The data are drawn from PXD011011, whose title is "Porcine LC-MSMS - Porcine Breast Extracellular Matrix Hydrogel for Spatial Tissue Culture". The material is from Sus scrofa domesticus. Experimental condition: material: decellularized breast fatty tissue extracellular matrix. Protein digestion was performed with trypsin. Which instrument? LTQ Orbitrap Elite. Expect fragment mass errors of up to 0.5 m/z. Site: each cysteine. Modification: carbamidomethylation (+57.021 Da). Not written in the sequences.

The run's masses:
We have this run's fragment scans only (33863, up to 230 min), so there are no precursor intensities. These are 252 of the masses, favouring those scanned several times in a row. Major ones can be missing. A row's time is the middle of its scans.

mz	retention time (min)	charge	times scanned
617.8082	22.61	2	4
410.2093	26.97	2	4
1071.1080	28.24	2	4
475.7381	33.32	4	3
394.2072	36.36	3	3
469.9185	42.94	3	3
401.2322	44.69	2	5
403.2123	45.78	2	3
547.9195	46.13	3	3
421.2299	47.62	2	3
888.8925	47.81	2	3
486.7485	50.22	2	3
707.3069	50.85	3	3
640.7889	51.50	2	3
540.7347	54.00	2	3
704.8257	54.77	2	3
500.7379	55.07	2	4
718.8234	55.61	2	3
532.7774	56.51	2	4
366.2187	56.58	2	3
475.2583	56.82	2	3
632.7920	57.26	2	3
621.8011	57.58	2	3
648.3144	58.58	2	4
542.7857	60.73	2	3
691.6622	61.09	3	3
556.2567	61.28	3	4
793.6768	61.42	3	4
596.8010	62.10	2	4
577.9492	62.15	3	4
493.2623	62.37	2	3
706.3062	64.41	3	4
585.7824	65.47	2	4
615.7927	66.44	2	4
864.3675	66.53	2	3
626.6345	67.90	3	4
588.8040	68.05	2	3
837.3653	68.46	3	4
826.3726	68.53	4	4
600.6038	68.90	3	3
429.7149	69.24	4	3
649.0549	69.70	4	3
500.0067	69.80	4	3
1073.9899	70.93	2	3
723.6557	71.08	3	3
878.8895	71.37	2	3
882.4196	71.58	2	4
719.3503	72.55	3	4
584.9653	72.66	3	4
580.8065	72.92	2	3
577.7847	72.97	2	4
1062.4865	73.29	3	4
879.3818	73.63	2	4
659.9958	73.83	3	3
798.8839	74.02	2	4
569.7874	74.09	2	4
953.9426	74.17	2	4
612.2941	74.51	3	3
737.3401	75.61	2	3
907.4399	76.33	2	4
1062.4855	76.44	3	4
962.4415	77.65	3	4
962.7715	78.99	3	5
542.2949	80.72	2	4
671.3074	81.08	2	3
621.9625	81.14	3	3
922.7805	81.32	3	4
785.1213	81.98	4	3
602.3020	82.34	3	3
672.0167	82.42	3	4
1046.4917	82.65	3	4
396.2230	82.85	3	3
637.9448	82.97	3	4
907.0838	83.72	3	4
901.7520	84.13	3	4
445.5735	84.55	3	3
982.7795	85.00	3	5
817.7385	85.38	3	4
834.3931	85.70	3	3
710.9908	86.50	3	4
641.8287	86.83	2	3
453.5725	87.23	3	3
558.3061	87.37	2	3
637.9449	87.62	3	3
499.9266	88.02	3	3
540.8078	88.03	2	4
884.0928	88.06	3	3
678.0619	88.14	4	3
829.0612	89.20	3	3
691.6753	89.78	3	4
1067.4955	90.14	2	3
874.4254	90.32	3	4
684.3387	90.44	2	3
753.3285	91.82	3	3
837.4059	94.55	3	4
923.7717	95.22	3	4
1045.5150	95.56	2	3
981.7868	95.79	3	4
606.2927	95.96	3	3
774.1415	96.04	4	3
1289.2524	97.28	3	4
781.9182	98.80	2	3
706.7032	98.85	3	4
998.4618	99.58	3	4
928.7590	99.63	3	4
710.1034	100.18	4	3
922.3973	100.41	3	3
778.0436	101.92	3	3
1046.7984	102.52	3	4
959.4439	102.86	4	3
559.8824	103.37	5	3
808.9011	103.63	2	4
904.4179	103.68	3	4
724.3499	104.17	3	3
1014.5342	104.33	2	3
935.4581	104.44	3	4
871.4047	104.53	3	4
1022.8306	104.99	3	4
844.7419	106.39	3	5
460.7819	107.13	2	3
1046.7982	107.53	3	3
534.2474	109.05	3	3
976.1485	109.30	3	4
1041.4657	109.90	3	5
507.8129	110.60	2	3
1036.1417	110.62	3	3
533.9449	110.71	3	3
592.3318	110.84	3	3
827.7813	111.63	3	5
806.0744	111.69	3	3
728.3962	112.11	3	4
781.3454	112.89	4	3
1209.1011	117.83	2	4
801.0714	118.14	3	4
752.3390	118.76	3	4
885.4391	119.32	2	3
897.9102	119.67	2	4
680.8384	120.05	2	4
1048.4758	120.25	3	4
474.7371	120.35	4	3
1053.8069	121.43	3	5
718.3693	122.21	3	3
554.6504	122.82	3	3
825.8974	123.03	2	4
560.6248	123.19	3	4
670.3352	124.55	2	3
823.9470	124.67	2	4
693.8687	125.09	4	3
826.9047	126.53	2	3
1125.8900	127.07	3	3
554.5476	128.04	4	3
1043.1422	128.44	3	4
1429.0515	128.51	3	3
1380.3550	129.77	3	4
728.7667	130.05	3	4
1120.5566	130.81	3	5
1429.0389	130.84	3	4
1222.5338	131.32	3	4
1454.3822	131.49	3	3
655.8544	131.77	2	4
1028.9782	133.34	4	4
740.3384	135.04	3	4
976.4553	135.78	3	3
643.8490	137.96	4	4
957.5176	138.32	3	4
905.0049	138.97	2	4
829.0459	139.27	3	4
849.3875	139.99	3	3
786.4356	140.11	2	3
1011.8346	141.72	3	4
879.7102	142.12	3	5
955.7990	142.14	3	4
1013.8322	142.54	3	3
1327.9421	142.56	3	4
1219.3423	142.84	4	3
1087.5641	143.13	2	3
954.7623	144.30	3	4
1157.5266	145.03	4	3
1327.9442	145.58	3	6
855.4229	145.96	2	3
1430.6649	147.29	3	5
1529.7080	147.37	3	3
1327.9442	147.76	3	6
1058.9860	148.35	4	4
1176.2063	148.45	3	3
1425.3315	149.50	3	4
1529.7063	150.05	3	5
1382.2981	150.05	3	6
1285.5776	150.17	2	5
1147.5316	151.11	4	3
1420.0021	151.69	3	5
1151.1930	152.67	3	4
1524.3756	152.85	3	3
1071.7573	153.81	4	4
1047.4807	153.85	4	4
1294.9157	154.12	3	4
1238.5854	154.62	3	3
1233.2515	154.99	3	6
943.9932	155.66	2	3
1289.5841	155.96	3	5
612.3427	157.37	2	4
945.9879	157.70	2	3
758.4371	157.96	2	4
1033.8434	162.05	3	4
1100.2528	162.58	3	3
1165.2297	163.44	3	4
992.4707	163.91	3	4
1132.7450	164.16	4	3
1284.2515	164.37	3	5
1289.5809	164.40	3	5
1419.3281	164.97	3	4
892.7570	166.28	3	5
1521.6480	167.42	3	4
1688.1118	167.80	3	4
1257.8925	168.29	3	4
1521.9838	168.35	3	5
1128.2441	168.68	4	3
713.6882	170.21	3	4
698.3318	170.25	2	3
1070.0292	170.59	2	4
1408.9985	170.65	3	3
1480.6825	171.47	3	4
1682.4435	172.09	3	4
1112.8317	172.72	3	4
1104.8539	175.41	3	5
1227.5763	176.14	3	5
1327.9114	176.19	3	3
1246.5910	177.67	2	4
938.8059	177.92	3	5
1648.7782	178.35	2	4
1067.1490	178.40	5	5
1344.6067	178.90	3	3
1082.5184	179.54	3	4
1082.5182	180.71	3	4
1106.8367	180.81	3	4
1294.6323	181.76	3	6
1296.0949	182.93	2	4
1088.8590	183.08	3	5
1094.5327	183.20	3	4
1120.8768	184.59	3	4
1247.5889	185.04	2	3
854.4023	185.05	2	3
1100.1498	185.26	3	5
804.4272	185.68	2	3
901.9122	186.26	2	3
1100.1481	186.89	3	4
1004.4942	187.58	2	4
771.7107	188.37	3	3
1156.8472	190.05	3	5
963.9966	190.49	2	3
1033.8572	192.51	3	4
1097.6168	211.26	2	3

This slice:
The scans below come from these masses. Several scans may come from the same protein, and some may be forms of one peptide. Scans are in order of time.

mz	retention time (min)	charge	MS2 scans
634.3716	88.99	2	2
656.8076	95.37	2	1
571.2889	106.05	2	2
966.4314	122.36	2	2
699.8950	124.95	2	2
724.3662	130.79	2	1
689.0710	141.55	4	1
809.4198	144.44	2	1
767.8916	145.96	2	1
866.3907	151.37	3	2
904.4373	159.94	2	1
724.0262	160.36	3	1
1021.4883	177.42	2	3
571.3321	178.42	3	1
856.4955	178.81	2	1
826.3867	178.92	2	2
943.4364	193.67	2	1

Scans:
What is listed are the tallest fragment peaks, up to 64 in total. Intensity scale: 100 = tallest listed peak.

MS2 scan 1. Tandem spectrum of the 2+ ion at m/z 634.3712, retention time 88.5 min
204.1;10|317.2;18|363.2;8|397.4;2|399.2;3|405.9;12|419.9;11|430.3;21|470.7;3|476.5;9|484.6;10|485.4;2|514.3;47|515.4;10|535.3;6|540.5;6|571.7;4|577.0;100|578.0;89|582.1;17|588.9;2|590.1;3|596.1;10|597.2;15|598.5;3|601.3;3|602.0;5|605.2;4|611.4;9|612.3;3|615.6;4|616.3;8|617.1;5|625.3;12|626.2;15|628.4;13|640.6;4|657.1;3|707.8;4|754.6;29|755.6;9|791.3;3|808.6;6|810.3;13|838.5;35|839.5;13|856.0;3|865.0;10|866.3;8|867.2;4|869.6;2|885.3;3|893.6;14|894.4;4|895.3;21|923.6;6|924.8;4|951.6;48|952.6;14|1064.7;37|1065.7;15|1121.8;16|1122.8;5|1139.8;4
Fragment assignments: 204.1 y2; 317.2 y3; 399.2 b3; 419.9 b7^2+; 430.3 y4; 476.5 b8^2+; 514.3 b4; 515.4 b4 M+1; 611.4 b5-17; 612.3 b5-17 M+1; 625.3 precursor-18^2+; 628.4 b5; 640.6 y6; 754.6 y7; 755.6 y7 M+1; 838.5 b7; 839.5 b7 M+1; 869.6 y8; 923.6 a8; 951.6 b8; 952.6 b8 M+1; 1064.7 b9; 1065.7 b9 M+1; 1121.8 b10; 1122.8 b10 M+1
Best match: RLEDNPIILGK
Confidence in the match: very high, 99%
Not ruled out: -
Protein: Mimecan (OGN, A0A8D0X3E2)

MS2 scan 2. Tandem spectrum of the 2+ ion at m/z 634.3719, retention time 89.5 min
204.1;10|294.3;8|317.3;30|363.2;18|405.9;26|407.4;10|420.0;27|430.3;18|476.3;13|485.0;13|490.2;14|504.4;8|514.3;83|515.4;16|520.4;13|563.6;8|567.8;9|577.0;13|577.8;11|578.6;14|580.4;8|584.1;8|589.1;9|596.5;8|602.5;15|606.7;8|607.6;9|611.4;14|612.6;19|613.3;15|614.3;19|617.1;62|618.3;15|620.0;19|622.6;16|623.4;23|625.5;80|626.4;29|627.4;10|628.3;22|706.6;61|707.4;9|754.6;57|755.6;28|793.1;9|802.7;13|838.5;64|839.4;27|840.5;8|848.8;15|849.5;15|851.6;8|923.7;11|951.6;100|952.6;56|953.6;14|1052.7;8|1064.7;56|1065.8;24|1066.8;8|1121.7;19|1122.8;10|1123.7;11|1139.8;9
Same precursor as scan 1. Recurring here: that scan's b7, b8, b9, b10, y2, y3, y4 and y7.
Fragment assignments: 204.1 y2; 317.3 y3; 430.3 y4; 514.3 b4; 515.4 b4 M+1; 611.4 b5-17; 625.5 precursor-18^2+; 628.3 b5; 754.6 y7; 755.6 y7 M+1; 838.5 b7; 839.4 b7 M+1; 951.6 b8; 952.6 b8 M+1; 1064.7 b9; 1065.8 b9 M+1; 1121.7 b10; 1122.8 b10 M+1
Best match: RLEDNPIILGK
Confidence in the match: very high, 99%
Not ruled out: -
Protein: Mimecan (OGN, A0A8D0X3E2)

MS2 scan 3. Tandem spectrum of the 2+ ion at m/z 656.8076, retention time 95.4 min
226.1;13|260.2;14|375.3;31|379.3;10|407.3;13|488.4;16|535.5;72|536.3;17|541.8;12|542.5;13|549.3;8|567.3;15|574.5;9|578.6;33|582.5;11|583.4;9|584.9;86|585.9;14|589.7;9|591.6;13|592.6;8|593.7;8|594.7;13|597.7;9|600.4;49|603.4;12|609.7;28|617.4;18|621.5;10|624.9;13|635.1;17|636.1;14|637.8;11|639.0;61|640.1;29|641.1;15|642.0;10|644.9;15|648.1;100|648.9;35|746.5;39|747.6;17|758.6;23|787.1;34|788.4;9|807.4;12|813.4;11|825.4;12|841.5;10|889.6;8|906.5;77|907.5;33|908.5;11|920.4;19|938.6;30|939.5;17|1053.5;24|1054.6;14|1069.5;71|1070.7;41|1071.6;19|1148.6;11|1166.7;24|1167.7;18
Fragment assignments: 260.2 y2; 375.3 y3; 379.3 a4; 407.3 b4; 488.4 y4; 535.5 y8^2+; 549.3 b5-18; 567.3 b5; 584.9 y9^2+; 600.4 y5-17; 617.4 y5; 648.1 precursor-18^2+; 746.5 y6; 747.6 y6 M+1; 807.4 b7-18; 825.4 b7; 906.5 y7; 907.5 y7 M+1; 920.4 b8-18; 938.6 b8; 939.5 b8 M+1; 1053.5 b9; 1054.6 b9 M+1; 1069.5 y8; 1070.7 y8 M+1; 1148.6 b10-18; 1166.7 b10; 1167.7 b10 M+1
Best match: GSVYCEEIDIK
Confidence in the match: very high, 99%
Not ruled out: -
Protein: Mimecan (OGN, A0A8D0X3E2)

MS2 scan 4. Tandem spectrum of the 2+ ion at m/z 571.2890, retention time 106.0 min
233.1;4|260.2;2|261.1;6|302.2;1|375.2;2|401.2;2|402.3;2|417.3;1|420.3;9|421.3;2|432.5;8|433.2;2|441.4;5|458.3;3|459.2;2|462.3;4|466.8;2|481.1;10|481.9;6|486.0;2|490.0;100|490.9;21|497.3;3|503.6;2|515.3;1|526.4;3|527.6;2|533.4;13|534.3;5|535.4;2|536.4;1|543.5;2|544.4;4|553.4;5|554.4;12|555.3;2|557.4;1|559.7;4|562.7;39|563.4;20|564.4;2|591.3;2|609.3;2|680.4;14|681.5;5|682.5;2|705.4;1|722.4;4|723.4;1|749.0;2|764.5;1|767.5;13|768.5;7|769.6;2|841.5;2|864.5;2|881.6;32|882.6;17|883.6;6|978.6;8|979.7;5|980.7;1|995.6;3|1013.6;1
Fragment assignments: 260.2 y2; 261.1 b2; 375.2 b3; 420.3 y3; 421.3 y3 M+1; 432.5 y7-18^2+; 441.4 y7^2+; 462.3 b4; 481.1 y8-18^2+; 490.0 y8^2+; 533.4 y4; 534.3 y4 M+1; 562.7 precursor-18^2+; 609.3 b5; 680.4 y5; 681.5 y5 M+1; 722.4 b6; 723.4 b6 M+1; 767.5 y6; 768.5 y6 M+1; 881.6 y7; 882.6 y7 M+1; 978.6 y8; 979.7 y8 M+1; 995.6 b8
Best match: YPNSFICLK
Confidence in the match: very high, 99%
Not ruled out: -
Protein: Mimecan (OGN, A0A8D0X3E2)

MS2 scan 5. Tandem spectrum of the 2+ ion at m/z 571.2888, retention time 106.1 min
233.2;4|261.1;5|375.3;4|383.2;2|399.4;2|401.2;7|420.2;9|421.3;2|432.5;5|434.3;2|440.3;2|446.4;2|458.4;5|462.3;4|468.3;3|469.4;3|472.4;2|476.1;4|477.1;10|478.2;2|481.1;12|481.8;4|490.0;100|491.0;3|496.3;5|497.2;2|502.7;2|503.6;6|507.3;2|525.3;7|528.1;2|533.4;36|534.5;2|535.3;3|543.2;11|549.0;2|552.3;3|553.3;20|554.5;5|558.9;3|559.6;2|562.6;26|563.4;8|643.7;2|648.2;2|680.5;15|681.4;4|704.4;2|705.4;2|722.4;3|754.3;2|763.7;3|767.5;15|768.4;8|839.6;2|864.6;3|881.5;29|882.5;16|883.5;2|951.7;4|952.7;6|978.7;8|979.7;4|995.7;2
Same precursor as scan 4 and at about the same time. Recurring here: scan 4's b4, b6, y3, y4, y5, y6, y7 and y8^2+.
Fragment assignments: 233.2 a2; 261.1 b2; 375.3 b3; 420.2 y3; 421.3 y3 M+1; 434.3 a4; 462.3 b4; 481.1 y8-18^2+; 490.0 y8^2+; 533.4 y4; 534.5 y4 M+1; 562.6 precursor-18^2+; 680.5 y5; 681.4 y5 M+1; 705.4 b6-17; 722.4 b6; 767.5 y6; 768.4 y6 M+1; 881.5 y7
Best match: YPNSFICLK
Confidence in the match: very high, 99%
Not ruled out: -
Protein: Mimecan (OGN, A0A8D0X3E2)

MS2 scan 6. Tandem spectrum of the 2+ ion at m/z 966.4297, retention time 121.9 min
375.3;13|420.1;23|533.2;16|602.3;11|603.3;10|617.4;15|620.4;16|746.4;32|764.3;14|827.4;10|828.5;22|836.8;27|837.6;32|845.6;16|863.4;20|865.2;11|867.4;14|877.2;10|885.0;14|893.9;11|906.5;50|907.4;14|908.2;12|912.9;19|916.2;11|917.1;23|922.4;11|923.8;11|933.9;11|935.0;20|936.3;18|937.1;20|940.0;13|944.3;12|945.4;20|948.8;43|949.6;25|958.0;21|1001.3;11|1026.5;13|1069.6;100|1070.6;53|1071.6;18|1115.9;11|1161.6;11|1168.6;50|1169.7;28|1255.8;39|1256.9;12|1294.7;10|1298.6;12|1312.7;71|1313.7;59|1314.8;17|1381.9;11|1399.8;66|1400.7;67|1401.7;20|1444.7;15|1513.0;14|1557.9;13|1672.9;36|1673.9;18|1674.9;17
Compared with scan 3, the neutral mass is about 619.24 Da heavier. Recurring here: scan 3's y3, y5, y6, y7 and y8. Shifted by that mass: that scan's b4 to 1026.5 (b9 here), b7 to 1444.7 (b12 here), b8 to 1557.9 (b13 here).
Fragment assignments: 375.3 y3; 420.1 b3; 533.2 b4; 602.3 b5-18; 617.4 y5; 620.4 b5; 746.4 y6; 764.3 b7; 845.6 b8-18; 863.4 b8; 906.5 y7; 907.4 y7 M+1; 1026.5 b9; 1069.6 y8; 1070.6 y8 M+1; 1168.6 y9; 1169.7 y9 M+1; 1255.8 y10; 1256.9 y10 M+1; 1294.7 y11-18; 1312.7 y11; 1313.7 y11 M+1; 1399.8 y12; 1400.7 y12 M+1; 1444.7 b12; 1513.0 y13; 1557.9 b13; 1672.9 y14; 1673.9 y14 M+1
Best match: CVCLSGSVYCEEIDIK
Confidence in the match: very high, 99%
Not ruled out: -
Protein: Mimecan (OGN, A0A8D0X3E2)

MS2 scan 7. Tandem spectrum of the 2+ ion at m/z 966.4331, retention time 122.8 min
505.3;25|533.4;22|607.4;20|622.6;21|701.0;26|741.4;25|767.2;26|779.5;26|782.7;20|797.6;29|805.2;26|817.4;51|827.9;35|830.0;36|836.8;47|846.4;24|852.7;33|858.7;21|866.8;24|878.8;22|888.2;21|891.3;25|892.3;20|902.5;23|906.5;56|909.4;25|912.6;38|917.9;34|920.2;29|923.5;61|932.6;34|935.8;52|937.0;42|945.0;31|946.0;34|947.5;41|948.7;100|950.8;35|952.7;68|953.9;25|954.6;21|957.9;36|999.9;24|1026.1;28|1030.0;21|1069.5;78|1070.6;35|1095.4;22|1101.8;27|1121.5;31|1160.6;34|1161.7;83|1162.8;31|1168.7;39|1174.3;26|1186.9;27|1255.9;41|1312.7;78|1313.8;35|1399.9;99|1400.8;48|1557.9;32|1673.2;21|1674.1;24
Same precursor as scan 6. The peaks in common include scan 6's b4, b13, y7, y8, y9, y10, y11 and y12.
Fragment assignments: 505.3 a4; 533.4 b4; 906.5 y7; 1069.5 y8; 1070.6 y8 M+1; 1168.7 y9; 1255.9 y10; 1312.7 y11; 1313.8 y11 M+1; 1399.9 y12; 1400.8 y12 M+1; 1557.9 b13
Best match: CVCLSGSVYCEEIDIK
Confidence in the match: very high, 99%
Not ruled out: -
Protein: Mimecan (OGN, A0A8D0X3E2)

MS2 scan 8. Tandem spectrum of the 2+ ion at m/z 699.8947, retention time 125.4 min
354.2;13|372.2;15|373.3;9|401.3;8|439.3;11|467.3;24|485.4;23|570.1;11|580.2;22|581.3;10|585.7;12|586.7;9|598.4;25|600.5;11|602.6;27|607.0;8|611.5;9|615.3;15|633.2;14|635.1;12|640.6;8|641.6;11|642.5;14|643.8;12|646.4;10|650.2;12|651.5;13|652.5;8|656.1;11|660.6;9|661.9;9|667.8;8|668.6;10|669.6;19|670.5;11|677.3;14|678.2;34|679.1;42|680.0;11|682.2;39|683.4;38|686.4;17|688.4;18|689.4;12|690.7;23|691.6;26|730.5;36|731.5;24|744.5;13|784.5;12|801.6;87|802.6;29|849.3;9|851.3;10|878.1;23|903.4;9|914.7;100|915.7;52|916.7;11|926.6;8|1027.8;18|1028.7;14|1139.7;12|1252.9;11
Fragment assignments: 354.2 b3-18; 372.2 b3; 401.3 y7^2+; 467.3 b4-18; 485.4 b4; 598.4 b5; 615.3 y5; 651.5 b6-18; 669.6 b6; 730.5 y6; 784.5 b7; 801.6 y7; 802.6 y7 M+1; 914.7 y8; 915.7 y8 M+1; 1027.8 y9; 1028.7 y9 M+1; 1139.7 b10; 1252.9 b11
Best match: EELILADNQLLK
Confidence in the match: very high, 99%
Not ruled out: -
Protein: Mimecan (OGN, A0A8D0X3E2)

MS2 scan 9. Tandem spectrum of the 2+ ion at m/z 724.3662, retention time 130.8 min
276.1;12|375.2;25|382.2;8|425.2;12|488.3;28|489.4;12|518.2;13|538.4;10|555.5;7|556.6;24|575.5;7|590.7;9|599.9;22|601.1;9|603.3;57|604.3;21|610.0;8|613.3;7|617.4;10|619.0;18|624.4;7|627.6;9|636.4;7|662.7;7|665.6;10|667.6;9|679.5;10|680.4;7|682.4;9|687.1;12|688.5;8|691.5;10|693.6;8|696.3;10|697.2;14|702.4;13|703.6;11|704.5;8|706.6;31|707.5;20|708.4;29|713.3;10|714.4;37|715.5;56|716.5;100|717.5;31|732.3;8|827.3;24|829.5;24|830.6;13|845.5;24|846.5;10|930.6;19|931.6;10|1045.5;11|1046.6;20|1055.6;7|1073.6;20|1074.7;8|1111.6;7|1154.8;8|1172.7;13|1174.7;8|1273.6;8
Fragment assignments: 276.1 y2; 375.2 y3; 488.3 y4; 489.4 y4 M+1; 518.2 b5; 603.3 y5; 604.3 y5 M+1; 636.4 y11-18^2+; 714.4 b7-18; 715.5 precursor-18^2+; 716.5 y6; 717.5 y6 M+1; 732.3 b7; 827.3 b8-18; 829.5 y7; 830.6 y7 M+1; 845.5 b8; 846.5 b8 M+1; 930.6 y8; 931.6 y8 M+1; 1045.5 y9; 1055.6 b10-18; 1073.6 b10; 1074.7 b10 M+1; 1154.8 b11-18; 1172.7 b11; 1174.7 y10; 1273.6 b12
Best match: GTDEDTIIDIVTR
Confidence in the match: very high, 99%
Not ruled out: -
Protein: Annexin (A0A8D0RSK3)

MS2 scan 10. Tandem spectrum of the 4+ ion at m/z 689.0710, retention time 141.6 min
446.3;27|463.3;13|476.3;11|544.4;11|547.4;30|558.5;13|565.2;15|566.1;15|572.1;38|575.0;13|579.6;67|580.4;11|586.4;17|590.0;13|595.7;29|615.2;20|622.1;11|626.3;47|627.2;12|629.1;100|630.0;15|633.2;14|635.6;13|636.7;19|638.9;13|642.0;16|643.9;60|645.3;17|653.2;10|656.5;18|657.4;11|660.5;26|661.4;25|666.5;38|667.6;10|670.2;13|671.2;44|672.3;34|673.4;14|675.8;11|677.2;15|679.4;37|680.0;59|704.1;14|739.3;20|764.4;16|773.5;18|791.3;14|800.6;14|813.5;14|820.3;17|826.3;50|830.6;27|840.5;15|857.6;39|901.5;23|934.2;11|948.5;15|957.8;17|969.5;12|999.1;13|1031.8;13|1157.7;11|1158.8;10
Fragment assignments: 463.3 y4; 572.1 b15^3+; 586.4 b10^2+; 626.3 y5; 627.2 y5 M+1; 643.9 b11^2+; 666.5 b6; 667.6 b6 M+1; 739.3 y6; 813.5 b7; 826.3 b22^3+; 840.5 y7; 857.6 b15^2+; 969.5 y8
Best match: RGSIHDFPNFDPSQDAETLYNAMK
Confidence in the match: very high, 99%
Not ruled out: -
Protein: Annexin (A0A8D0RSK3)

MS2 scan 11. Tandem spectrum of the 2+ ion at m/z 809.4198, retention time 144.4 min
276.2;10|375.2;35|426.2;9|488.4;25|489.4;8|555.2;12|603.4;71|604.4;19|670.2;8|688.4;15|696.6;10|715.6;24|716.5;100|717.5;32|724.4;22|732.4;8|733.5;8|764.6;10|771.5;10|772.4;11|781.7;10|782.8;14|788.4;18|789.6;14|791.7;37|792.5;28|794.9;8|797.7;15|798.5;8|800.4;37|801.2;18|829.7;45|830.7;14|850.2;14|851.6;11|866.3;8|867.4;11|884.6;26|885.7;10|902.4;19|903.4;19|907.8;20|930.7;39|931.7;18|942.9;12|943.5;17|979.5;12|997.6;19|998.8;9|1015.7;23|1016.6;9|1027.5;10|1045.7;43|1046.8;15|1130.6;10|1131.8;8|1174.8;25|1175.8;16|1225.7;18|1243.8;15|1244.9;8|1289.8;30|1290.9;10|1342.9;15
Against scan 9, this peptide measures about 170.11 Da heavier. Shared peaks include that scan's y3, y4, y5, y6, y7, y8, y9 and y10. Shifted by that mass: scan 9's b5 to 688.4 (b7 here), b7 to 902.4 (b9 here), b8 to 1015.7 (b10 here), b10 to 1243.8 (b12 here), b11 to 1342.9 (b13 here).
Fragment assignments: 276.2 y2; 375.2 y3; 426.2 b5-18; 488.4 y4; 489.4 y4 M+1; 555.2 b6-18; 603.4 y5; 604.4 y5 M+1; 688.4 b7; 716.5 y6; 717.5 y6 M+1; 771.5 b8-18; 800.4 precursor-18^2+; 829.7 y7; 830.7 y7 M+1; 884.6 b9-18; 885.7 b9-18 M+1; 902.4 b9; 930.7 y8; 931.7 y8 M+1; 997.6 b10-18; 998.8 b10-18 M+1; 1015.7 b10; 1016.6 b10 M+1; 1045.7 y9; 1046.8 y9 M+1; 1130.6 b11; 1131.8 b11 M+1; 1174.8 y10; 1175.8 y10 M+1; 1225.7 b12-18; 1243.8 b12; 1244.9 b12 M+1; 1289.8 y11; 1290.9 y11 M+1; 1342.9 b13
Best match: GLGTDEDTIIDIVTR
Confidence in the match: very high, 99%
Not ruled out: -
Protein: Annexin (A0A8D0RSK3)

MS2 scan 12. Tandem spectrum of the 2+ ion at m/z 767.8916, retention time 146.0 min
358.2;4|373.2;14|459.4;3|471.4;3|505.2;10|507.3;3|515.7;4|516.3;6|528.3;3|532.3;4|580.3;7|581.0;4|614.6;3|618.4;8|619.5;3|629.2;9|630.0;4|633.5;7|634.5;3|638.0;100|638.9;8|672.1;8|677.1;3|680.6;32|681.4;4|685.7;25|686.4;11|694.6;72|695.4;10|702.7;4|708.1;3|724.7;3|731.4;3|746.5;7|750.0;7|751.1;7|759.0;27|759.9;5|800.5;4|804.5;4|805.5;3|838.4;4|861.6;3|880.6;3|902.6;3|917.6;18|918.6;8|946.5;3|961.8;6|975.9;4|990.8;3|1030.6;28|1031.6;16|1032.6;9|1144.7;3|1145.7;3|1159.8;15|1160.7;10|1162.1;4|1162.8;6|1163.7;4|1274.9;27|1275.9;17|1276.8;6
Fragment assignments: 358.2 y3-18; 505.2 y4; 532.3 b4; 618.4 y5; 619.5 y5 M+1; 633.5 b5; 634.5 b5 M+1; 638.0 b11^2+; 694.6 b12^2+; 759.0 precursor-18^2+; 804.5 b7; 805.5 b7 M+1; 902.6 y8; 917.6 b8; 918.6 b8 M+1; 1030.6 b9; 1031.6 b9 M+1; 1159.8 b10; 1160.7 b10 M+1; 1274.9 b11; 1275.9 b11 M+1
Best match: RLDFTGNLIEDIE
Confidence in the match: very high, 99%
Not ruled out: -
Protein: Mimecan (OGN, A0A8D0X3E2)

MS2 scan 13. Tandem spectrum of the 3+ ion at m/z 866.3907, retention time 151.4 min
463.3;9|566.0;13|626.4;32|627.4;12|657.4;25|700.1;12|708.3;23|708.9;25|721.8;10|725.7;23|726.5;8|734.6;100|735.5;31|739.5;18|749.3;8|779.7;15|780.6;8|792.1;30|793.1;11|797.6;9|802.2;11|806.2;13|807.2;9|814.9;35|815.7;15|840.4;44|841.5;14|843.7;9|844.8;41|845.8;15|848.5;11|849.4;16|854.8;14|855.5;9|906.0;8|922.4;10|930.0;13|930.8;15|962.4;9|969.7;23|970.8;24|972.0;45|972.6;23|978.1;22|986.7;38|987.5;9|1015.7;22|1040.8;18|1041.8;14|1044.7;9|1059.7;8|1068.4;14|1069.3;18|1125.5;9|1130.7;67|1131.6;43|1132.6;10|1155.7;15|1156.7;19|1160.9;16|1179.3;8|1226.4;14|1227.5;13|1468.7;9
Compared with scan 10, this peptide measures about 156.10 Da lighter. Shared peaks include scan 10's y4, y5, y6, y7 and y8. Shifted by that mass, divided by the ion's charge: that scan's b7 to 657.4 (b6 here), b11^2+ to 566.0 (b10^2+ here), b15^2+ to 779.7 (b14^2+ here).
Fragment assignments: 463.3 y4; 566.0 b10^2+; 626.4 y5; 627.4 y5 M+1; 657.4 b6; 725.7 y13-18^2+; 734.6 y13^2+; 739.5 y6; 779.7 b14^2+; 792.1 y14^2+; 806.2 b15-18^2+; 814.9 b15^2+; 840.4 y7; 841.5 y7 M+1; 930.0 b17^2+; 969.7 y8; 986.7 b18^2+; 1015.7 b9; 1040.8 y9; 1041.8 y9 M+1; 1044.7 y18^2+; 1068.4 b19^2+; 1125.5 b20^2+; 1130.7 b10; 1131.6 b10 M+1; 1155.7 y10; 1160.9 b21^2+; 1226.4 b22^2+
Best match: GSIHDFPNFDPSQDAETLYNAMK
Confidence in the match: very high, 99%
Not ruled out: -
Protein: Annexin (A0A8D0RSK3)

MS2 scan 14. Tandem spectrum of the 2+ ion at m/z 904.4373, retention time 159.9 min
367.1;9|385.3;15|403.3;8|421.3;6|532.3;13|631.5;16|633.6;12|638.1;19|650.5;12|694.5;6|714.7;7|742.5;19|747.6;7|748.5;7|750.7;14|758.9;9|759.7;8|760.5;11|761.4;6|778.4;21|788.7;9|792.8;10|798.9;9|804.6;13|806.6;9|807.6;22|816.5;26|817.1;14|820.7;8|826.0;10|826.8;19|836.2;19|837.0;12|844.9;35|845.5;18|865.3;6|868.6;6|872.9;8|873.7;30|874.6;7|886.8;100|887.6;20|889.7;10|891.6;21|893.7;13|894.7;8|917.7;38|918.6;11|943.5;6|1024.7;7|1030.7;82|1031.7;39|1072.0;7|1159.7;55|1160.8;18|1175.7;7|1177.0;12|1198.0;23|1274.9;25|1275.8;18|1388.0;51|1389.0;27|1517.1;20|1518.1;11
Against scan 12, the neutral mass is about 273.09 Da heavier. The peaks in common include that scan's b5, b7, b8, b9, b10, b11, b11^2+ and b12^2+. Moved by the same mass: scan 12's y4 to 778.4 (y7 here), y5 to 891.6 (y8 here), y8 to 1175.7 (y11 here).
Fragment assignments: 385.3 b3; 403.3 y4-18; 421.3 y4; 532.3 b4; 633.6 b5; 638.1 b11^2+; 694.5 b12^2+; 760.5 y7-18; 761.4 y7-18 M+1; 778.4 y7; 804.6 b7; 889.7 a8; 891.6 y8; 917.7 b8; 918.6 b8 M+1; 1030.7 b9; 1031.7 b9 M+1; 1159.7 b10; 1160.8 b10 M+1; 1175.7 y11; 1274.9 b11; 1275.8 b11 M+1; 1388.0 b12; 1389.0 b12 M+1; 1517.1 b13; 1518.1 b13 M+1
Best match: RLDFTGNLIEDIEDGT
Confidence in the match: very high, 99%
Not ruled out: -
Protein: Mimecan (OGN, A0A8D0X3E2)

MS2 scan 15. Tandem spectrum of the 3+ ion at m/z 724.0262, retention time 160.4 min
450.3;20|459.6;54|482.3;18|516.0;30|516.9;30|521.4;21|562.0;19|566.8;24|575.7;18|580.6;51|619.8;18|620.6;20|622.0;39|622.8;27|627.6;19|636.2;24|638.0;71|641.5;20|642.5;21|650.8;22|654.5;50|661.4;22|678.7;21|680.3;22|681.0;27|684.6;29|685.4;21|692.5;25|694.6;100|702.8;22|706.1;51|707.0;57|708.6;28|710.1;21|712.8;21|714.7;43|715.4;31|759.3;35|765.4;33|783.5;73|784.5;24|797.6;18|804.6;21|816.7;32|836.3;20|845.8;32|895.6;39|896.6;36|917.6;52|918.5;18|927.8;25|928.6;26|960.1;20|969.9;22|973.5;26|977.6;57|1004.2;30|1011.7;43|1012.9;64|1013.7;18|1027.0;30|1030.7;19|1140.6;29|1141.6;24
Relative to scan 14, the neutral mass is about 362.20 Da heavier. Recurring here: scan 14's b7, b8, b9, b11^2+ and b12^2+. Moved by the same mass: that scan's y4 to 783.5 (y7 here), y7 to 1140.6 (y10 here).
Fragment assignments: 459.6 b8^2+; 482.3 y4; 516.0 b9^2+; 521.4 y5-18; 580.6 b10^2+; 627.6 y11^2+; 638.0 b11^2+; 654.5 y6; 694.6 b12^2+; 759.3 b13^2+; 783.5 y7; 784.5 y7 M+1; 804.6 b7; 816.7 b14^2+; 895.6 b16^2+; 896.6 y8; 917.6 b8; 918.5 b8 M+1; 960.1 b17-18^2+; 1011.7 y9; 1012.9 b18^2+; 1030.7 b9; 1140.6 y10; 1141.6 y10 M+1
Best match: RLDFTGNLIEDIEDGTFSK
Confidence in the match: very high, 99%
Not ruled out: -
Protein: Mimecan (OGN, A0A8D0X3E2)

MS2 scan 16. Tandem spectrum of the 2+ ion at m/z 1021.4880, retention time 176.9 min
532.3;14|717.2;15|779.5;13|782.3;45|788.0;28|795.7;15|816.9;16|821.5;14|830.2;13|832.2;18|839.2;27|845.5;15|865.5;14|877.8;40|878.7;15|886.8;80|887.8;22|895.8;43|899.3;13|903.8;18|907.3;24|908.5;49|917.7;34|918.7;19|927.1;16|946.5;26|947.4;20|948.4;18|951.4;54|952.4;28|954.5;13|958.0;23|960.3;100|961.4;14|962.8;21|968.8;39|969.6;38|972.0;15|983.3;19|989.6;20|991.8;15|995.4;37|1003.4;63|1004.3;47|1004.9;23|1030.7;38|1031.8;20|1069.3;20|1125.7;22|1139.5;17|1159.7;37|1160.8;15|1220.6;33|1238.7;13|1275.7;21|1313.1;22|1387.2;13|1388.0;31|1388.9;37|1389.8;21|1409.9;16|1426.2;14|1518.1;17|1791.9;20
Relative to scan 15, this peptide measures about 128.10 Da lighter. The peaks in common include that scan's b8, b9 and b16^2+.
Fragment assignments: 532.3 b4; 865.5 y8-18; 895.8 b16^2+; 917.7 b8; 918.7 b8 M+1; 1030.7 b9; 1031.8 b9 M+1; 1125.7 y10; 1159.7 b10; 1160.8 b10 M+1; 1238.7 y11; 1388.0 b12; 1409.9 y13
Best match: RLDFTGNLIEDIEDGTFS
Confidence in the match: very high, 99%
Not ruled out: -
Protein: Mimecan (OGN, A0A8D0X3E2)

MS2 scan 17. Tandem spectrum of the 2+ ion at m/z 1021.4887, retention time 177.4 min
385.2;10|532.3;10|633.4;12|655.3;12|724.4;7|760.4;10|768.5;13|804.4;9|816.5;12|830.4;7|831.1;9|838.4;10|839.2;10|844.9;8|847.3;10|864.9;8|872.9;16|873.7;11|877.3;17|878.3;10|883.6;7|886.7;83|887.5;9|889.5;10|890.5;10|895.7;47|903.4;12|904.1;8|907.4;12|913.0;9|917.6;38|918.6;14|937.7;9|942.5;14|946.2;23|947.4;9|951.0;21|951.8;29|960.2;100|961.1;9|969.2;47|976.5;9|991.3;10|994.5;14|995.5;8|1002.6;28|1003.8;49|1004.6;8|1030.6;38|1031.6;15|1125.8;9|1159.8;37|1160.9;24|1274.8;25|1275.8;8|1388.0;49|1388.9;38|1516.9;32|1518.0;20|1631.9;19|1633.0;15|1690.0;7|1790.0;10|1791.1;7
The same precursor as scan 16. Recurring here: scan 16's b4, b8, b9, b10, b12, b16^2+ and y10.
Fragment assignments: 532.3 b4; 633.4 b5; 655.3 y6; 768.5 y7; 804.4 b7; 816.5 b14^2+; 844.9 b15^2+; 883.6 y8; 889.5 a8; 895.7 b16^2+; 917.6 b8; 918.6 b8 M+1; 969.2 b17^2+; 1030.6 b9; 1031.6 b9 M+1; 1125.8 y10; 1159.8 b10; 1160.9 b10 M+1; 1274.8 b11; 1275.8 b11 M+1; 1388.0 b12; 1388.9 b12 M+1; 1516.9 b13; 1518.0 b13 M+1; 1631.9 b14; 1633.0 b14 M+1; 1790.0 b16; 1791.1 b16 M+1
Best match: RLDFTGNLIEDIEDGTFS
Confidence in the match: very high, 99%
Not ruled out: -
Protein: Mimecan (OGN, A0A8D0X3E2)

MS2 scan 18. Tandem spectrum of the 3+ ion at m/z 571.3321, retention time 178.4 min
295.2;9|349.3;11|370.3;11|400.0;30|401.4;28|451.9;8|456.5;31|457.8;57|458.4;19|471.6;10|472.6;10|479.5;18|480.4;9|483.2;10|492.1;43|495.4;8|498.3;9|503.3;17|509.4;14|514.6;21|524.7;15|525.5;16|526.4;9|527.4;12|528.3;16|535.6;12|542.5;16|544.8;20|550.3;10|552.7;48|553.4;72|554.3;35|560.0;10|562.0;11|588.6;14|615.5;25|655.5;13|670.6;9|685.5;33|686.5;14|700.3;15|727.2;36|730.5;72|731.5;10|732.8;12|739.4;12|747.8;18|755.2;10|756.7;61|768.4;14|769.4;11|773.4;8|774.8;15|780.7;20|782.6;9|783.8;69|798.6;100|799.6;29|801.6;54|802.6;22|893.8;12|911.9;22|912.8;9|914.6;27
Compared with scan 8, the neutral mass is about 313.20 Da heavier. Shared peaks include that scan's y5, y6, y7, y7^2+ and y8. Shifted by that mass: that scan's b3 to 685.5 (b6 here), b4 to 798.6 (b7 here).
Fragment assignments: 400.0 b7^2+; 401.4 y7^2+; 456.5 b8^2+; 457.8 y8^2+; 492.1 b9^2+; 514.6 y9^2+; 615.5 y5; 670.6 b12^2+; 685.5 b6; 686.5 b6 M+1; 727.2 b13^2+; 730.5 y6; 731.5 y6 M+1; 756.7 y13^2+; 783.8 b14^2+; 798.6 b7; 799.6 b7 M+1; 801.6 y7; 802.6 y7 M+1; 914.6 y8
Best match: SLLEELILADNQLLK
Confidence in the match: very high, 99%
Not ruled out: -
Protein: Mimecan (OGN, A0A8D0X3E2)

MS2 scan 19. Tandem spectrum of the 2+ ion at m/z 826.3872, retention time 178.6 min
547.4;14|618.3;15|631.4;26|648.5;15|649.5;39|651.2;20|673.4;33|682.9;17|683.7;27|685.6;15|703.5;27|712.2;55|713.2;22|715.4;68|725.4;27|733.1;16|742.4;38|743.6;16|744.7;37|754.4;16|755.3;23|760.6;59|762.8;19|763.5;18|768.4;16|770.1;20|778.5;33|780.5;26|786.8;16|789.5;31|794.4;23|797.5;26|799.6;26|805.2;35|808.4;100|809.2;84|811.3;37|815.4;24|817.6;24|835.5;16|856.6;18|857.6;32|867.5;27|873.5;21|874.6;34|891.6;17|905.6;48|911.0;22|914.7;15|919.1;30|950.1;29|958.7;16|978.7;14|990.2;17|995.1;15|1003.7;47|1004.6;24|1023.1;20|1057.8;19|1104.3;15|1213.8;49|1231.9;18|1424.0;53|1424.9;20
Against scan 14, the neutral mass is about 156.10 Da lighter. Shared peaks include that scan's y7 and y8. Moved by the same mass: scan 14's b7 to 648.5 (b6 here), b9 to 874.6 (b8 here), b10 to 1003.7 (b9 here).
Fragment assignments: 631.4 b6-17 or y6-18; 648.5 b6; 649.5 y6; 778.5 y7; 817.6 precursor-18^2+; 856.6 b8-18; 857.6 b8-17; 874.6 b8; 891.6 y8; 1003.7 b9; 1213.8 b11-18
Best match: LDFTGNLIEDIEDGT
Confidence in the match: moderate, 65%
Not ruled out: -
Protein: Mimecan (OGN, A0A8D0X3E2), if the peptide is right

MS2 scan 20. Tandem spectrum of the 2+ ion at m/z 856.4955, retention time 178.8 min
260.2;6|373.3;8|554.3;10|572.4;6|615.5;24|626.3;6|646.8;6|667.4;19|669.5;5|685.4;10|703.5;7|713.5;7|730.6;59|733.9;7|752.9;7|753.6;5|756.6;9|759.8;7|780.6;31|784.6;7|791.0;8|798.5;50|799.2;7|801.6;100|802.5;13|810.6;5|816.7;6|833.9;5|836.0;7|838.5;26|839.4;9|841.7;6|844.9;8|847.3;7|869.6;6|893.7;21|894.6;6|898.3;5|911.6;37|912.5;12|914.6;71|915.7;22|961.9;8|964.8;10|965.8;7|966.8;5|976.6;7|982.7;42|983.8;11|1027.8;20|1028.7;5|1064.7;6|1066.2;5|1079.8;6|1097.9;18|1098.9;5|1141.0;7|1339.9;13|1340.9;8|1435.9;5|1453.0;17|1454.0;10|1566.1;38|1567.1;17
Same neutral mass as scan 18, in a different charge state and at about the same time. The peaks in common include scan 18's b6, b7, y5, y6, y7, y8 and y13^2+.
Fragment assignments: 260.2 y2; 373.3 y3; 554.3 b5-18; 572.4 b5; 615.5 y5; 667.4 b6-18; 685.4 b6; 713.5 y6-17; 730.6 y6; 756.6 y13^2+; 780.6 b7-18; 784.6 y7-17; 798.5 b7; 801.6 y7; 802.5 y7 M+1; 893.7 b8-18; 894.6 b8-18 M+1; 911.6 b8; 912.5 b8 M+1; 914.6 y8; 915.7 y8 M+1; 964.8 b9-18; 965.8 b9-18 M+1; 982.7 b9; 983.8 b9 M+1; 1027.8 y9; 1028.7 y9 M+1; 1079.8 b10-18; 1097.9 b10; 1098.9 b10 M+1; 1141.0 y10; 1339.9 b12; 1340.9 b12 M+1; 1435.9 b13-17; 1453.0 b13; 1454.0 b13 M+1; 1566.1 b14; 1567.1 b14 M+1
Best match: SLLEELILADNQLLK
Confidence in the match: very high, 99%
Not ruled out: -
Protein: Mimecan (OGN, A0A8D0X3E2)

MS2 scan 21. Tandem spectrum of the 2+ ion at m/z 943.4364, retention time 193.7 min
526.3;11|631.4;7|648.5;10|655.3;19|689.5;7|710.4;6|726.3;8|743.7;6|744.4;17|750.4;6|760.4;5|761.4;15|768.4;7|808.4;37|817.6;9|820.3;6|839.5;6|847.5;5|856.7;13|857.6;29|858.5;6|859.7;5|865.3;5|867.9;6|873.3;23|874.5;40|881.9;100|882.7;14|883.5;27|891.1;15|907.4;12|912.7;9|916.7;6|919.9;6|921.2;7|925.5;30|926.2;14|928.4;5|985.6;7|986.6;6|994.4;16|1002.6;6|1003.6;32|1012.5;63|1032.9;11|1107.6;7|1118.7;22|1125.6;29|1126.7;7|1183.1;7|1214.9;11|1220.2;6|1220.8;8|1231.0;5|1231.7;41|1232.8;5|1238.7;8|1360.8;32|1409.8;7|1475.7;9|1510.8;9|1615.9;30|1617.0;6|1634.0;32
Relative to scan 16, the neutral mass is about 156.10 Da lighter. Recurring here: that scan's y10, y11 and y13. Moved by the same mass: that scan's b8 to 761.4 (b7 here), b9 to 874.5 (b8 here), b10 to 1003.6 (b9 here), b12 to 1231.7 (b11 here).
Fragment assignments: 526.3 y5; 631.4 b6-17; 648.5 b6; 655.3 y6; 744.4 b7-17; 750.4 y7-18; 761.4 b7; 768.4 y7; 857.6 b8-17; 858.5 b8-17 M+1; 874.5 b8; 883.5 y8; 985.6 b9-18; 994.4 y9-18; 1003.6 b9; 1012.5 y9; 1107.6 y10-18; 1118.7 b10; 1125.6 y10; 1126.7 y10 M+1; 1231.7 b11; 1232.8 b11 M+1; 1238.7 y11; 1360.8 b12; 1409.8 y13; 1475.7 b13; 1510.8 y14; 1615.9 b15-18; 1617.0 b15-18 M+1; 1634.0 b15
Best match: LDFTGNLIEDIEDGTFS
Confidence in the match: very high, 99%
Not ruled out: -
Protein: Mimecan (OGN, A0A8D0X3E2)

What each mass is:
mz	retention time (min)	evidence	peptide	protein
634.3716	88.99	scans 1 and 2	RLEDNPIILGK	OGN
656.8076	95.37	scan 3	GSVYCEEIDIK	OGN
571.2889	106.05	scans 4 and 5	YPNSFICLK	OGN
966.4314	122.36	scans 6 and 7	CVCLSGSVYCEEIDIK	OGN
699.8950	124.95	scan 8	EELILADNQLLK	OGN
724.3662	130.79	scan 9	GTDEDTIIDIVTR	Annexin (A0A8D0RSK3)
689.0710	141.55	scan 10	RGSIHDFPNFDPSQDAETLYNAMK	Annexin (A0A8D0RSK3)
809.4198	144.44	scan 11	GLGTDEDTIIDIVTR	Annexin (A0A8D0RSK3)
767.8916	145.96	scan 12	RLDFTGNLIEDIE	OGN
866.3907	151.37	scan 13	GSIHDFPNFDPSQDAETLYNAMK	Annexin (A0A8D0RSK3)
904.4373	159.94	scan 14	RLDFTGNLIEDIEDGT	OGN
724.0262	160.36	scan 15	RLDFTGNLIEDIEDGTFSK	OGN
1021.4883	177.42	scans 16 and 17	RLDFTGNLIEDIEDGTFS	OGN
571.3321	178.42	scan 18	SLLEELILADNQLLK	OGN
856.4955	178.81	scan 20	SLLEELILADNQLLK	OGN
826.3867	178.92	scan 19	LDFTGNLIEDIEDGT (uncertain)	OGN, if the peptide is right
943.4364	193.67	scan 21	LDFTGNLIEDIEDGTFS	OGN

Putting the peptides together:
- Scans 1, 2, 3, 4, 5, 6, 7, 8, 12, 14, 15, 16, 17, 18, 20 and 21: 11 peptides of Mimecan (OGN, A0A8D0X3E2). These scans cover residues 97-112, 147-165, 167-181 and 271-290 of its 298 residues. Scan 19 may belong here too.
- Scans 9, 10, 11 and 13: 4 peptides of Annexin (A0A8D0RSK3). These scans cover residues 14-37 and 381-395 of its 676 residues.